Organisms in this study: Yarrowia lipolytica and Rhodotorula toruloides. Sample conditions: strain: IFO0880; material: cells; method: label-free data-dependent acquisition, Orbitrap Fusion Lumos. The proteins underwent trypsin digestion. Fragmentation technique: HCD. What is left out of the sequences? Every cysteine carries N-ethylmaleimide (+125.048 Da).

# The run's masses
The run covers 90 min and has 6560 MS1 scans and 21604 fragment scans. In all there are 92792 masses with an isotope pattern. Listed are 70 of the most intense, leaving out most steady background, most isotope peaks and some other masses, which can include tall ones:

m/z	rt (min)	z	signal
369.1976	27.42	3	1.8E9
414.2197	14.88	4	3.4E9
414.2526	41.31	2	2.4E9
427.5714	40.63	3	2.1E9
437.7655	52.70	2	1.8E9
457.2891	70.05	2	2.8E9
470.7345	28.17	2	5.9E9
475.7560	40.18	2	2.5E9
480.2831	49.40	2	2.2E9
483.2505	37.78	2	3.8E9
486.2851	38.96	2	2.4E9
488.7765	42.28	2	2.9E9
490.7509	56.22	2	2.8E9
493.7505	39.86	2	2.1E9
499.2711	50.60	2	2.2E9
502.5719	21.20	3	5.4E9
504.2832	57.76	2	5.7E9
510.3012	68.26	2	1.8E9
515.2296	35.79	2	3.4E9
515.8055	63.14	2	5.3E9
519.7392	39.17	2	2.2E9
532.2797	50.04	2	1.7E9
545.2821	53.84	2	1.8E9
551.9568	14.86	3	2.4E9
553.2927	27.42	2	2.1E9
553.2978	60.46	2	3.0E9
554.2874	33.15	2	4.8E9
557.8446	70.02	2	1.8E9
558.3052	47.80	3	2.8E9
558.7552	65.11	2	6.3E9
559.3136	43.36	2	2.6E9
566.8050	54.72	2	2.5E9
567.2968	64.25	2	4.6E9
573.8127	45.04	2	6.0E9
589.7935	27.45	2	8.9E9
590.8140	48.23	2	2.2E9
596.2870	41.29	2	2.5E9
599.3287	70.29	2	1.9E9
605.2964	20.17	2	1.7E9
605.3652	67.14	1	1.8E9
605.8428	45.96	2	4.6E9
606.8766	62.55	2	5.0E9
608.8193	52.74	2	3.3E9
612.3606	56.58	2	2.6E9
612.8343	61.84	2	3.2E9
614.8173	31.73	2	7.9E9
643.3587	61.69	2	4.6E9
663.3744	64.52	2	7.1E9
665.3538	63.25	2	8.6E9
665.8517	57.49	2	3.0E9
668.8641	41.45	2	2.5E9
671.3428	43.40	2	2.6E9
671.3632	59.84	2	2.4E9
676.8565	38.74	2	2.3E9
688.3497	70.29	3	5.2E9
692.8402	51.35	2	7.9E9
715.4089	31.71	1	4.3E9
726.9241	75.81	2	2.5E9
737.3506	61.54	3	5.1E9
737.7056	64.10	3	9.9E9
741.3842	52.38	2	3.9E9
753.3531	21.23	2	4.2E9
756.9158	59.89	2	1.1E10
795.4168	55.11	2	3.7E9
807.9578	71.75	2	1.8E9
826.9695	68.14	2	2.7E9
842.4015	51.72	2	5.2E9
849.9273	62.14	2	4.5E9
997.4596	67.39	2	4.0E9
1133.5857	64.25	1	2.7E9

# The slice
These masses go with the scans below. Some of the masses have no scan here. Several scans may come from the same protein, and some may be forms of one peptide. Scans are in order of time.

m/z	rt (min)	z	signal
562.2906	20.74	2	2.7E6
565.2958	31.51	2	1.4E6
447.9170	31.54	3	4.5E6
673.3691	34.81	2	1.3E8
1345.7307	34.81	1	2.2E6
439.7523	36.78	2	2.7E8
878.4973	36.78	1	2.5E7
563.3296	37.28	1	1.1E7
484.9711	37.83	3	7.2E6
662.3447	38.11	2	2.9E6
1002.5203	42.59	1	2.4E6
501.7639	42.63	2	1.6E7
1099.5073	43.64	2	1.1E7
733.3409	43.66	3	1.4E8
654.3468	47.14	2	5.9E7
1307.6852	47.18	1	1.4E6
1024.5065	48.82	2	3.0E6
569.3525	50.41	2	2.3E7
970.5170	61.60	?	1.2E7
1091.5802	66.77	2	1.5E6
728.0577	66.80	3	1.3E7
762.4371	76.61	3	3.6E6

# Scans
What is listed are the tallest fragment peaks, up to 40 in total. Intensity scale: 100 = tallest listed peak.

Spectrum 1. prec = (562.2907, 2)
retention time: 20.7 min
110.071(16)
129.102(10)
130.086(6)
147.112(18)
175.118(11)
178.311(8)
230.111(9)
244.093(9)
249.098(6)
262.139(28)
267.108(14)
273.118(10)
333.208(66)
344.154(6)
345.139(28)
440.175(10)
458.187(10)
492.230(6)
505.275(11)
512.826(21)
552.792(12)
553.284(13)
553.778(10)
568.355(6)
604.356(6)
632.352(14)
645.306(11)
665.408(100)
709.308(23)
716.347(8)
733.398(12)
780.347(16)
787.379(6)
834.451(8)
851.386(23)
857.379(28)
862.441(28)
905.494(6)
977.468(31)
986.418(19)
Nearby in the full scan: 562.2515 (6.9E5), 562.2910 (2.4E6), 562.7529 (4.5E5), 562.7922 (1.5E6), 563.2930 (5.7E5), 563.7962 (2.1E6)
Proposed peptide: RFATGVTEDK
Probability correct: 90%
Labelled peaks:
110.071(16) "?"
129.102(10) "y1-H2O"
130.086(6) "y1-NH3"
147.112(18) "y1"
175.118(11) "?"
178.311(8) "?"
230.111(9) "int. ATG"
244.093(9) "?"
249.098(6) "?"
262.139(28) "y2"
267.108(14) "?"
273.118(10) "?"
333.208(66) "?"
344.154(6) "?"
345.139(28) "?"
440.175(10) "?"
458.187(10) "?"
492.230(6) "y4"
505.275(11) "?"
512.826(21) "?"
552.792(12) "?"
553.284(13) "precursor-H2O++"
553.778(10) "precursor-NH3++"
568.355(6) "?"
604.356(6) "a6"
632.352(14) "b6"
645.306(11) "?"
665.408(100) "?"
709.308(23) "?"
716.347(8) "?"
733.398(12) "b7"
780.347(16) "?"
787.379(6) "?"
834.451(8) "a8"
851.386(23) "?"
857.379(28) "?"
862.441(28) "b8"
905.494(6) "?"
977.468(31) "b9"
986.418(19) "?"

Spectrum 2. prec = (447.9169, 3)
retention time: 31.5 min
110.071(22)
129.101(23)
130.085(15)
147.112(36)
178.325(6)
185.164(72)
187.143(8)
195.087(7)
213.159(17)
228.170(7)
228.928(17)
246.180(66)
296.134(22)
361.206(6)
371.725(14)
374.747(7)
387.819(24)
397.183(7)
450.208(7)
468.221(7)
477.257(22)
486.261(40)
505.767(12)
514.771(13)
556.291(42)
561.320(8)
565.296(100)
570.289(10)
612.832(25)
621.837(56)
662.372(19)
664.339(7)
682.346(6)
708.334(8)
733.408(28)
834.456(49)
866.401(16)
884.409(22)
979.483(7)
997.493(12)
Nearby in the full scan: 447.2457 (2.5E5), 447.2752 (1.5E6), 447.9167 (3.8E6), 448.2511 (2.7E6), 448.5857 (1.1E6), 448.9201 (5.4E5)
Proposed peptide: VLTGHTATISDVK
Probability correct: 99%
Labelled peaks:
110.071(22) "imm(H)"
129.101(23) "y1-H2O"
130.085(15) "y1-NH3"
147.112(36) "y1"
178.325(6) "?"
185.164(72) "a2"
187.143(8) "?"
195.087(7) "int. GH"
213.159(17) "b2"
228.170(7) "y2-H2O"
228.928(17) "?"
246.180(66) "y2"
296.134(22) "int. TGH"
361.206(6) "y3"
371.725(14) "?"
374.747(7) "?"
387.819(24) "?"
397.183(7) "int. TGHT"
450.208(7) "?"
468.221(7) "?"
477.257(22) "y9-H2O++"
486.261(40) "y9++"
505.767(12) "y10-H2O++"
514.771(13) "y10++"
556.291(42) "y11-H2O++"
561.320(8) "y5"
565.296(100) "y11++"
570.289(10) "?"
612.832(25) "y12-H2O++"
621.837(56) "y12++"
662.372(19) "y6"
664.339(7) "?"
682.346(6) "?"
708.334(8) "?"
733.408(28) "y7"
834.456(49) "y8"
866.401(16) "?"
884.409(22) "?"
979.483(7) "?"
997.493(12) "?"

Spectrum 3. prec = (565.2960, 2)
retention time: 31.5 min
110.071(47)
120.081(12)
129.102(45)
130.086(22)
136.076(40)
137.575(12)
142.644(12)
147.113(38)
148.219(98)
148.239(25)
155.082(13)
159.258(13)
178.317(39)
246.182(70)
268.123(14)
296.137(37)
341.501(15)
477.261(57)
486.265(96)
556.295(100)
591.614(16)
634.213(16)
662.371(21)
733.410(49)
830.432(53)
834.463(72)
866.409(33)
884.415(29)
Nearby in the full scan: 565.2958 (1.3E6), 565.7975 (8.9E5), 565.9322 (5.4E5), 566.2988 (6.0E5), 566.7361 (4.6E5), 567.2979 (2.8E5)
Against scan 2, the neutral mass is about 212.15 Da lighter. The two peak together, so the shorter may have broken off the longer in the ion source. The peaks in common include that scan's y1, y2, y6, y7, y8 and y9++.
Proposed peptide: TGHTATISDVK
Probability correct: 99%
Labelled peaks:
110.071(47) "imm(H)"
120.081(12) "?"
129.102(45) "y1-H2O"
130.086(22) "y1-NH3"
136.076(40) "?"
137.575(12) "?"
142.644(12) "?"
147.113(38) "y1"
148.219(98) "?"
148.239(25) "?"
155.082(13) "?"
159.258(13) "?"
178.317(39) "?"
246.182(70) "y2"
268.123(14) "?"
296.137(37) "b3"
341.501(15) "?"
477.261(57) "y9-H2O++"
486.265(96) "y9++"
556.295(100) "precursor-H2O++"
591.614(16) "?"
634.213(16) "?"
662.371(21) "y6"
733.410(49) "y7"
830.432(53) "?"
834.463(72) "y8"
866.409(33) "b9-H2O"
884.415(29) "b9"

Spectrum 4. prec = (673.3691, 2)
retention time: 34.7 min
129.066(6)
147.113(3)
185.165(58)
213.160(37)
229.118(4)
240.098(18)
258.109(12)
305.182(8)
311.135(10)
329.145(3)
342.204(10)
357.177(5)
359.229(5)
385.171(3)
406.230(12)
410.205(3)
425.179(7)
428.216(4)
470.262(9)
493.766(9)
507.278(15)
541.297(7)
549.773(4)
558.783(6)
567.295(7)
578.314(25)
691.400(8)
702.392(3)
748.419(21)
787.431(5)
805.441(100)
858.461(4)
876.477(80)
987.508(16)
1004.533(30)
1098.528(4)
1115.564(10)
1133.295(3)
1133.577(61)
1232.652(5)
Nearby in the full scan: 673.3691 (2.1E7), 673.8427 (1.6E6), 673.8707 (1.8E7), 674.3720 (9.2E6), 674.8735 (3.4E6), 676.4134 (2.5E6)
Proposed peptide: LVEQAGGLATTGTK
Probability correct: 99%
Labelled peaks:
129.066(6) "int. AG"
147.113(3) "y1"
185.165(58) "a2"
213.160(37) "b2"
229.118(4) "int. VE"
240.098(18) "int. EQ-H2O"
258.109(12) "int. EQ"
305.182(8) "y3"
311.135(10) "int. EQA-H2O"
329.145(3) "int. EQA"
342.204(10) "b3"
357.177(5) "int. VEQ"
359.229(5) "?"
385.171(3) "?"
406.230(12) "y4"
410.205(3) "?"
425.179(7) "?"
428.216(4) "int. VEQA"
470.262(9) "b4"
493.766(9) "y11-H2O++"
507.278(15) "y5"
541.297(7) "b5"
549.773(4) "?"
558.783(6) "y12-NH3++"
567.295(7) "y12++"
578.314(25) "y6"
691.400(8) "y7"
702.392(3) "?"
748.419(21) "y8"
787.431(5) "y9-H2O"
805.441(100) "y9"
858.461(4) "y10-H2O"
876.477(80) "y10"
987.508(16) "y11-NH3"
1004.533(30) "y11"
1098.528(4) "?"
1115.564(10) "y12-H2O"
1133.295(3) "?"
1133.577(61) "y12"
1232.652(5) "y13"

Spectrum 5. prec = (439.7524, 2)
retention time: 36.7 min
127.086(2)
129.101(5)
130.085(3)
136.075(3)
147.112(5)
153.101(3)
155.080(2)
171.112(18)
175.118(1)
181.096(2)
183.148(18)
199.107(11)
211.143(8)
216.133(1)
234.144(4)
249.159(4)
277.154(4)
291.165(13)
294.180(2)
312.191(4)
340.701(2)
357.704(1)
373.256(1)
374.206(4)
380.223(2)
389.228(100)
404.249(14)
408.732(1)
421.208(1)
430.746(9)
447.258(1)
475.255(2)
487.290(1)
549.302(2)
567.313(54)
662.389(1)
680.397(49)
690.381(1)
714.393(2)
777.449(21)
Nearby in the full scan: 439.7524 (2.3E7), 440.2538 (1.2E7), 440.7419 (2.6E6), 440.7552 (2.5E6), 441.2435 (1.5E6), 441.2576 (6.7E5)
Proposed peptide: TPIYLGSK
Probability correct: 99%
Labelled peaks:
127.086(2) "?"
129.101(5) "y1-H2O"
130.085(3) "y1-NH3"
136.075(3) "imm(Y)"
147.112(5) "y1"
153.101(3) "?"
155.080(2) "?"
171.112(18) "a2"
175.118(1) "?"
181.096(2) "b2-H2O"
183.148(18) "int. PI-CO"
199.107(11) "b2"
211.143(8) "int. PI"
216.133(1) "y2-H2O"
234.144(4) "y2"
249.159(4) "int. IY-CO"
277.154(4) "int. IY"
291.165(13) "y3"
294.180(2) "b3-H2O"
312.191(4) "b3"
340.701(2) "y6++"
357.704(1) "?"
373.256(1) "?"
374.206(4) "int. PIY"
380.223(2) "y7-H2O++"
389.228(100) "y7++"
404.249(14) "y4"
408.732(1) "?"
421.208(1) "int. YLGS"
430.746(9) "precursor-H2O++"
447.258(1) "a4"
475.255(2) "b4"
487.290(1) "int. PIYL"
549.302(2) "y5-H2O"
567.313(54) "y5"
662.389(1) "y6-H2O"
680.397(49) "y6"
690.381(1) "?"
714.393(2) "?"
777.449(21) "y7"

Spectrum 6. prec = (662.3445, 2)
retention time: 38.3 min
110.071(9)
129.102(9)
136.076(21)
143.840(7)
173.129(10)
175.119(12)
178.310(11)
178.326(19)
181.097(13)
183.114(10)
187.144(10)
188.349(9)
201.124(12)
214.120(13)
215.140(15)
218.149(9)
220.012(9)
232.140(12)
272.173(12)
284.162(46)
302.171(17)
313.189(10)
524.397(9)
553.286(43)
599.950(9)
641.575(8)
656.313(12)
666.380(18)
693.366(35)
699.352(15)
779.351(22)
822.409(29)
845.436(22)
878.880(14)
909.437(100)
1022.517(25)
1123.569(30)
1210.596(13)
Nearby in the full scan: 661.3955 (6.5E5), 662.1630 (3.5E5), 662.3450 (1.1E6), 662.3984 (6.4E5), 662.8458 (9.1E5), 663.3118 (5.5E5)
Proposed peptide: ISTLSESQIM(+15.99)AK
Probability correct: 99%
Labelled peaks:
110.071(9) "?"
129.102(9) "y1-H2O"
136.076(21) "?"
143.840(7) "?"
173.129(10) "a2"
175.119(12) "?"
178.310(11) "?"
178.326(19) "?"
181.097(13) "?"
183.114(10) "b2-H2O"
187.144(10) "int. TL-CO"
188.349(9) "?"
201.124(12) "b2"
214.120(13) "?"
215.140(15) "int. TL"
218.149(9) "y2"
220.012(9) "?"
232.140(12) "?"
272.173(12) "?"
284.162(46) "b3-H2O"
302.171(17) "b3"
313.189(10) "?"
524.397(9) "?"
553.286(43) "y10-H2O++"
599.950(9) "?"
641.575(8) "?"
656.313(12) "?"
666.380(18) "?"
693.366(35) "y6"
699.352(15) "?"
779.351(22) "?"
822.409(29) "y7"
845.436(22) "y8-CH4SO"
878.880(14) "?"
909.437(100) "y8"
1022.517(25) "y9"
1123.569(30) "y10"
1210.596(13) "y11"

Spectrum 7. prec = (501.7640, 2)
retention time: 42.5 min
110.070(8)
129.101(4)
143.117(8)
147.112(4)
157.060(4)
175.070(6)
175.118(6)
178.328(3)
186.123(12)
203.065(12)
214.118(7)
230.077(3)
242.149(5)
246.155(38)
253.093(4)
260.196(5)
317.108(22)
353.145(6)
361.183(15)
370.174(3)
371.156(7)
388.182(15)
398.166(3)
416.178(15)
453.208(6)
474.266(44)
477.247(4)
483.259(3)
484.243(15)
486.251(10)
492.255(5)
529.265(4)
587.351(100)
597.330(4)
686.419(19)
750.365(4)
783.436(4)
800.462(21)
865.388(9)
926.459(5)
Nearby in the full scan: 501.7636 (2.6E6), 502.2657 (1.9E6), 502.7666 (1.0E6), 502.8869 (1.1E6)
Proposed peptide: SDNVLLDAR
Probability correct: 99%
Labelled peaks:
110.070(8) "?"
129.101(4) "?"
143.117(8) "?"
147.112(4) "?"
157.060(4) "?"
175.070(6) "a2"
175.118(6) "y1"
178.328(3) "?"
186.123(12) "int. NV-CO"
203.065(12) "b2"
214.118(7) "int. NV"
230.077(3) "int. DN"
242.149(5) "?"
246.155(38) "y2"
253.093(4) "?"
260.196(5) "?"
317.108(22) "b3"
353.145(6) "?"
361.183(15) "y3"
370.174(3) "?"
371.156(7) "?"
388.182(15) "a4"
398.166(3) "b4-H2O"
416.178(15) "b4"
453.208(6) "?"
474.266(44) "y4"
477.247(4) "?"
483.259(3) "?"
484.243(15) "?"
486.251(10) "?"
492.255(5) "?"
529.265(4) "b5"
587.351(100) "y5"
597.330(4) "?"
686.419(19) "y6"
750.365(4) "?"
783.436(4) "y7-NH3"
800.462(21) "y7"
865.388(9) "?"
926.459(5) "?"

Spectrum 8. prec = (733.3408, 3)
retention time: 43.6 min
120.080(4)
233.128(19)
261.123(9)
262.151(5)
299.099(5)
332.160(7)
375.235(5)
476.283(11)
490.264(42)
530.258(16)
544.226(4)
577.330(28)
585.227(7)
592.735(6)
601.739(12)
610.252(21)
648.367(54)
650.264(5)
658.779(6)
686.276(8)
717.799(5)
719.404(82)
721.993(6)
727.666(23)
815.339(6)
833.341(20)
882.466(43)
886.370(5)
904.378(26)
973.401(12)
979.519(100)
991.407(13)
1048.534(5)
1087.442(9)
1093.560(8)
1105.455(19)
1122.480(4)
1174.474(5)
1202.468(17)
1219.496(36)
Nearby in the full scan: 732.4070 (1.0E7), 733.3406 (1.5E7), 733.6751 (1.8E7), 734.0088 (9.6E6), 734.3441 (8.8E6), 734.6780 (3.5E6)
Proposed peptide: ASSSHDTFASNNPYAATTLSR
Probability correct: 99%
Labelled peaks:
120.080(4) "imm(F)"
233.128(19) "int. PY-CO"
261.123(9) "int. PY"
262.151(5) "y2"
299.099(5) "?"
332.160(7) "int. PYA"
375.235(5) "y3"
476.283(11) "y4"
490.264(42) "y9++"
530.258(16) "?"
544.226(4) "b11-H2O++"
577.330(28) "y5"
585.227(7) "b6"
592.735(6) "?"
601.739(12) "b12-NH3++"
610.252(21) "b12++"
648.367(54) "y6"
650.264(5) "b13-NH3++"
658.779(6) "b13++"
686.276(8) "b7"
717.799(5) "?"
719.404(82) "y7"
721.993(6) "?"
727.666(23) "precursor-NH3+++"
815.339(6) "b8-H2O"
833.341(20) "b8"
882.466(43) "y8"
886.370(5) "b9-H2O"
904.378(26) "b9"
973.401(12) "b10-H2O"
979.519(100) "y9"
991.407(13) "b10"
1048.534(5) "?"
1087.442(9) "b11-H2O"
1093.560(8) "y10"
1105.455(19) "b11"
1122.480(4) "?"
1174.474(5) "?"
1202.468(17) "b12-NH3"
1219.496(36) "b12"

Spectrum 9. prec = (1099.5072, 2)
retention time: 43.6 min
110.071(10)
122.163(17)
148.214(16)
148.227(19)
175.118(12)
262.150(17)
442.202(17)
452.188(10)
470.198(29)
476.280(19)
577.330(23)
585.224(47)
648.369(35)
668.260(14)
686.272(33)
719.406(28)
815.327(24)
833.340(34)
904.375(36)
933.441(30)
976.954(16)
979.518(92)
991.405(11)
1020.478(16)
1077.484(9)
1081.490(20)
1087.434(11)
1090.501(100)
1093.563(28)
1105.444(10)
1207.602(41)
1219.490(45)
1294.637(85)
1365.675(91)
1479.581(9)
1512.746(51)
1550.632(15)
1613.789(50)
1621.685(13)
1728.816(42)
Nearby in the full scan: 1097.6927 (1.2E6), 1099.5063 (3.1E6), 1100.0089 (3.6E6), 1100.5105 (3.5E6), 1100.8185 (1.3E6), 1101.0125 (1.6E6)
The same neutral mass as scan 8, at another charge and at about the same time. Shared peaks include scan 8's b12, y2, y4, y5, y6, y7, y9 and y10.
Proposed peptide: ASSSHDTFASNNPYAATTLSR
Probability correct: 99%
Labelled peaks:
110.071(10) "imm(H)"
122.163(17) "?"
148.214(16) "?"
148.227(19) "?"
175.118(12) "y1"
262.150(17) "y2"
442.202(17) "a5"
452.188(10) "b5-H2O"
470.198(29) "b5"
476.280(19) "y4"
577.330(23) "y5"
585.224(47) "b6"
648.369(35) "y6"
668.260(14) "b7-H2O"
686.272(33) "b7"
719.406(28) "y7"
815.327(24) "b8-H2O"
833.340(34) "b8"
904.375(36) "b9"
933.441(30) "y17++"
976.954(16) "y18++"
979.518(92) "y9"
991.405(11) "b10"
1020.478(16) "y19++"
1077.484(9) "?"
1081.490(20) "?"
1087.434(11) "b11-H2O"
1090.501(100) "precursor-H2O++"
1093.563(28) "y10"
1105.444(10) "b11"
1207.602(41) "y11"
1219.490(45) "b12"
1294.637(85) "y12"
1365.675(91) "y13"
1479.581(9) "?"
1512.746(51) "y14"
1550.632(15) "b15"
1613.789(50) "y15"
1621.685(13) "b16"
1728.816(42) "y16"

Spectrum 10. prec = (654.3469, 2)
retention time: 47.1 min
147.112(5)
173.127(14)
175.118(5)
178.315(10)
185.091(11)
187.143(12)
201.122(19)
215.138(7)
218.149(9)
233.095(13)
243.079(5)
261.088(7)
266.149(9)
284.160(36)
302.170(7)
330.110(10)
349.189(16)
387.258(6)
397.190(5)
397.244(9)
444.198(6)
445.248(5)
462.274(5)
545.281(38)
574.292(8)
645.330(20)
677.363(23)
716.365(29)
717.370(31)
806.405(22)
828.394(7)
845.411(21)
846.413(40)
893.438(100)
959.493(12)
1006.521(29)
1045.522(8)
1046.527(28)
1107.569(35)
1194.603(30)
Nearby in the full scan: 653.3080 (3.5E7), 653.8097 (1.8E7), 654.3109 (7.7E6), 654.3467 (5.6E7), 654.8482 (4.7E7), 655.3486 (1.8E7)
Against scan 6, this peptide measures about 16.00 Da lighter. The peaks in common include scan 6's b2, b3 and y2. Moved by the same mass: that scan's y6 to 677.363, y7 to 806.405, y8 to 893.438, y9 to 1006.521, y10 to 1107.569.
Proposed peptide: ISTLSESQIMAK
Probability correct: 99%
Labelled peaks:
147.112(5) "y1"
173.127(14) "a2"
175.118(5) "?"
178.315(10) "?"
185.091(11) "?"
187.143(12) "int. TL-CO"
201.122(19) "b2"
215.138(7) "int. TL"
218.149(9) "y2"
233.095(13) "?"
243.079(5) "?"
261.088(7) "?"
266.149(9) "?"
284.160(36) "b3-H2O"
302.170(7) "b3"
330.110(10) "?"
349.189(16) "y3"
387.258(6) "?"
397.190(5) "?"
397.244(9) "b4-H2O"
444.198(6) "?"
445.248(5) "y4-NH3"
462.274(5) "y4"
545.281(38) "y10-H2O++"
574.292(8) "?"
645.330(20) "?"
677.363(23) "y6"
716.365(29) "?"
717.370(31) "?"
806.405(22) "y7"
828.394(7) "?"
845.411(21) "?"
846.413(40) "b8"
893.438(100) "y8"
959.493(12) "b9"
1006.521(29) "y9"
1045.522(8) "?"
1046.527(28) "?"
1107.569(35) "y10"
1194.603(30) "y11"
Looks chimeric with: EMSLEAAEQAAR [z=2] - y1 175.118, b2 261.088, y5 574.292, y6 645.330, y7 716.365, y8 845.411, y10 1045.522

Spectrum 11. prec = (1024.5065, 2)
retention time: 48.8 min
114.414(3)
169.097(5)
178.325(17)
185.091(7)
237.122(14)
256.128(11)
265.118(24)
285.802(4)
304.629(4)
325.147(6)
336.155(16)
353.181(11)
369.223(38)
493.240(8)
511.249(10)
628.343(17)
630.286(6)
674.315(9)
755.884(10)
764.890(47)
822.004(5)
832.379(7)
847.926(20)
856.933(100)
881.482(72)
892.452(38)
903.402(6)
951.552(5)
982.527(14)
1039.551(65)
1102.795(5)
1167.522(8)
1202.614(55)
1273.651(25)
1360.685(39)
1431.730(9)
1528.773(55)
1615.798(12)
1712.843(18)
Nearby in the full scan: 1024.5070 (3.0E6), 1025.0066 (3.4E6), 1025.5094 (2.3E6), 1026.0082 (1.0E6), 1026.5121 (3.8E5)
Proposed peptide: TYAPSPASAYGTPGVSATPPR
Probability correct: 99%
Labelled peaks:
114.414(3) "?"
169.097(5) "int. AP"
178.325(17) "?"
185.091(7) "int. PS"
237.122(14) "a2"
256.128(11) "int. APS"
265.118(24) "b2"
285.802(4) "?"
304.629(4) "?"
325.147(6) "?"
336.155(16) "b3"
353.181(11) "int. APSP"
369.223(38) "y3"
493.240(8) "?"
511.249(10) "int. PSPASA"
628.343(17) "y6"
630.286(6) "?"
674.315(9) "?"
755.884(10) "y16-H2O++"
764.890(47) "y16++"
822.004(5) "?"
832.379(7) "?"
847.926(20) "y18-H2O++"
856.933(100) "y18++"
881.482(72) "y9"
892.452(38) "y19++"
903.402(6) "?"
951.552(5) "?"
982.527(14) "y10"
1039.551(65) "y11"
1102.795(5) "?"
1167.522(8) "b12"
1202.614(55) "y12"
1273.651(25) "y13"
1360.685(39) "y14"
1431.730(9) "y15"
1528.773(55) "y16"
1615.798(12) "y17"
1712.843(18) "y18"

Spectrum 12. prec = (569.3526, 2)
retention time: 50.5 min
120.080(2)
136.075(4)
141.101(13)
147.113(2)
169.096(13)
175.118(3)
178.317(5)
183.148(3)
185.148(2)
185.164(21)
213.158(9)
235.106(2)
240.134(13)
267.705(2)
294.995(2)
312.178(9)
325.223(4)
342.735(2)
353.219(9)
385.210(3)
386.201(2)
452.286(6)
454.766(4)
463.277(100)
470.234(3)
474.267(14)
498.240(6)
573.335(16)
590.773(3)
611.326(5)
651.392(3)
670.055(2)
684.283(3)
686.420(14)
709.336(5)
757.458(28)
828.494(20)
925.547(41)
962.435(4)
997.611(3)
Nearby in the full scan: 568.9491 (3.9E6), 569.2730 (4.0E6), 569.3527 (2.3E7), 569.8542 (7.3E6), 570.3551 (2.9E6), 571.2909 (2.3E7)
Proposed peptide: VLPAALVAQQK
Probability correct: 99%
Labelled peaks:
120.080(2) "?"
136.075(4) "?"
141.101(13) "int. PA-CO"
147.113(2) "y1"
169.096(13) "int. PA"
175.118(3) "?"
178.317(5) "?"
183.148(3) "?"
185.148(2) "?"
185.164(21) "a2"
213.158(9) "b2"
235.106(2) "?"
240.134(13) "int. PAA"
267.705(2) "?"
294.995(2) "?"
312.178(9) "?"
325.223(4) "?"
342.735(2) "?"
353.219(9) "int. LPAA"
385.210(3) "?"
386.201(2) "y3-NH3"
452.286(6) "b5"
454.766(4) "y9-NH3++"
463.277(100) "y9++"
470.234(3) "?"
474.267(14) "y4"
498.240(6) "?"
573.335(16) "y5"
590.773(3) "?"
611.326(5) "?"
651.392(3) "?"
670.055(2) "?"
684.283(3) "?"
686.420(14) "y6"
709.336(5) "?"
757.458(28) "y7"
828.494(20) "y8"
925.547(41) "y9"
962.435(4) "?"
997.611(3) "?"

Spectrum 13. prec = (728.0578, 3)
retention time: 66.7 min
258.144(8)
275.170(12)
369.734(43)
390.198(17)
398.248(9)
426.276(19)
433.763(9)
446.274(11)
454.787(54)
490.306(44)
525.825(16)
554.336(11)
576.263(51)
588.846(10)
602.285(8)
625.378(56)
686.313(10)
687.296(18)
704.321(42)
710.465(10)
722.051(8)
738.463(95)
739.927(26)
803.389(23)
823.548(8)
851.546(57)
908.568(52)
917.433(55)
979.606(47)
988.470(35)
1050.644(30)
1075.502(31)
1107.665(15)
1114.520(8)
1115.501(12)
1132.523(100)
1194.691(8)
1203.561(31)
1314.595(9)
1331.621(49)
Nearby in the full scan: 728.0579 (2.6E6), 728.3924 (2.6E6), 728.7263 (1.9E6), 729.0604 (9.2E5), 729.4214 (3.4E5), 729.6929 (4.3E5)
Proposed peptide: RAGLLNLIGAAGSANVQGEDQK
Probability correct: 99%
Labelled peaks:
258.144(8) "y2-NH3"
275.170(12) "y2"
369.734(43) "b7++"
390.198(17) "y3"
398.248(9) "b4"
426.276(19) "b8++"
433.763(9) "?"
446.274(11) "b9-NH3++"
454.787(54) "b9++"
490.306(44) "b10++"
525.825(16) "b11++"
554.336(11) "b12++"
576.263(51) "y5"
588.846(10) "b13-H2O++"
602.285(8) "y12++"
625.378(56) "b6"
686.313(10) "y6-H2O"
687.296(18) "y6-NH3"
704.321(42) "y6"
710.465(10) "a7"
722.051(8) "precursor-H2O+++"
738.463(95) "b7"
739.927(26) "b16++"
803.389(23) "y7"
823.548(8) "a8"
851.546(57) "b8"
908.568(52) "b9"
917.433(55) "y8"
979.606(47) "b10"
988.470(35) "y9"
1050.644(30) "b11"
1075.502(31) "y10"
1107.665(15) "b12"
1114.520(8) "y11-H2O"
1115.501(12) "y11-NH3"
1132.523(100) "y11"
1194.691(8) "b13"
1203.561(31) "y12"
1314.595(9) "y14-NH3"
1331.621(49) "y14"

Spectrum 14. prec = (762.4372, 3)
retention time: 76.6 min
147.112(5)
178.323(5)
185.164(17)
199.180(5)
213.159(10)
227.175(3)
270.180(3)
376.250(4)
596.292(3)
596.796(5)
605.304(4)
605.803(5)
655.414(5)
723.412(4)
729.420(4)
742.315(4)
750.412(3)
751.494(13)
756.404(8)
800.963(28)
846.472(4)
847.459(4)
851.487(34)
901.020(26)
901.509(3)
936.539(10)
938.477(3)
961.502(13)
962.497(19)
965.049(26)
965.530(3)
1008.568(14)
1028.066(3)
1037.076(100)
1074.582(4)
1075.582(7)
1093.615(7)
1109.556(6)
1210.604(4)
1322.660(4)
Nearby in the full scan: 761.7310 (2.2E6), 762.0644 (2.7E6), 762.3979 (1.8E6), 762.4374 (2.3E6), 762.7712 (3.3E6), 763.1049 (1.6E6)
Proposed peptide: VLGSGAVTPLEIQPGDPLLRPR
Probability correct: 90%
Labelled peaks:
147.112(5) "?"
178.323(5) "?"
185.164(17) "a2"
199.180(5) "int. LL-CO"
213.159(10) "b2"
227.175(3) "int. LL"
270.180(3) "b3"
376.250(4) "y6++"
596.292(3) "?"
596.796(5) "?"
605.304(4) "?"
605.803(5) "?"
655.414(5) "?"
723.412(4) "?"
729.420(4) "y21+++"
742.315(4) "?"
750.412(3) "?"
751.494(13) "y6"
756.404(8) "?"
800.963(28) "y14++"
846.472(4) "?"
847.459(4) "?"
851.487(34) "y15++"
901.020(26) "y16++"
901.509(3) "?"
936.539(10) "y17++"
938.477(3) "?"
961.502(13) "?"
962.497(19) "?"
965.049(26) "y18++"
965.530(3) "?"
1008.568(14) "y19++"
1028.066(3) "y20-H2O++"
1037.076(100) "y20++"
1074.582(4) "?"
1075.582(7) "?"
1093.615(7) "y21++"
1109.556(6) "?"
1210.604(4) "?"
1322.660(4) "?"

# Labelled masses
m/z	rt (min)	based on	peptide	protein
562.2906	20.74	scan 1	RFATGVTEDK	DNA-directed RNA polymerase III subunit Rpc5 (A0A0K3CPJ4)
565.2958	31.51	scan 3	TGHTATISDVK	Pre-mRNA-splicing factor PRP46 (A0A0K3C7P3)
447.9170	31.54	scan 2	VLTGHTATISDVK	Pre-mRNA-splicing factor PRP46 (A0A0K3C7P3)
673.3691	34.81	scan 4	LVEQAGGLATTGTK	Fructose-1,6-bisphosphatase (A0A0K3CLG1)
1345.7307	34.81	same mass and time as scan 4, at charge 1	LVEQAGGLATTGTK	Fructose-1,6-bisphosphatase (A0A0K3CLG1)
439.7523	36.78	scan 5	TPIYLGSK	Fructose-1,6-bisphosphatase (A0A0K3CLG1)
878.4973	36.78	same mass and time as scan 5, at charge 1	TPIYLGSK	Fructose-1,6-bisphosphatase (A0A0K3CLG1)
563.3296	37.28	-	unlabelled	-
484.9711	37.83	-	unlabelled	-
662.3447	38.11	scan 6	ISTLSESQIM(+15.99)AK	non-specific serine/threonine protein kinase (A0A0K3CTD7)
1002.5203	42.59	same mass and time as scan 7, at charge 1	SDNVLLDAR	non-specific serine/threonine protein kinase (A0A0K3CTD7)
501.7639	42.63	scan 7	SDNVLLDAR	non-specific serine/threonine protein kinase (A0A0K3CTD7)
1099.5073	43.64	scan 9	ASSSHDTFASNNPYAATTLSR	Etoposide-induced protein 2.4 (EI24)-domain containing protein (A0A0K3CHN2)
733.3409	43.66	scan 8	ASSSHDTFASNNPYAATTLSR	Etoposide-induced protein 2.4 (EI24)-domain containing protein (A0A0K3CHN2)
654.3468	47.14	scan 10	ISTLSESQIMAK	non-specific serine/threonine protein kinase (A0A0K3CTD7)
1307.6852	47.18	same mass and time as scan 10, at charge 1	ISTLSESQIMAK	non-specific serine/threonine protein kinase (A0A0K3CTD7)
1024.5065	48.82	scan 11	TYAPSPASAYGTPGVSATPPR	Etoposide-induced protein 2.4 (EI24)-domain containing protein (A0A0K3CHN2)
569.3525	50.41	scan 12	VLPAALVAQQK	Pre-mRNA-splicing factor PRP46 (A0A0K3C7P3)
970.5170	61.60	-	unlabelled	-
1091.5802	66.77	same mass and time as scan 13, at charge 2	RAGLLNLIGAAGSANVQGEDQK	Fructose-1,6-bisphosphatase (A0A0K3CLG1)
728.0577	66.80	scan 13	RAGLLNLIGAAGSANVQGEDQK	Fructose-1,6-bisphosphatase (A0A0K3CLG1)
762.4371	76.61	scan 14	VLGSGAVTPLEIQPGDPLLRPR	FGENESH: predicted gene_2.115 protein (A0A0K3C992)

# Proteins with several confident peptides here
- Scans 2, 3 and 12: 3 peptides of Pre-mRNA-splicing factor PRP46 (FGENESH: predicted gene_1.361, A0A0K3C7P3). These scans cover residues 59-69 and 260-272 of its 430 residues.
- Scans 4, 5 and 13: 3 peptides of Fructose-1,6-bisphosphatase (FGENESH: predicted gene_7.297, A0A0K3CLG1). These scans cover residues 56-77, 292-305 and 319-326 of its 339 residues.
- Scans 6, 7 and 10: 2 peptides of non-specific serine/threonine protein kinase (FGENESH: predicted gene_13.177, A0A0K3CTD7). These scans cover residues 473-484 and 621-629 of its 770 residues.
- Scans 8, 9 and 11: 2 peptides of Etoposide-induced protein 2.4 (EI24)-domain containing protein (FGENESH: predicted gene_7.241, A0A0K3CHN2). These scans cover residues 377-397 and 416-436 of its 497 residues.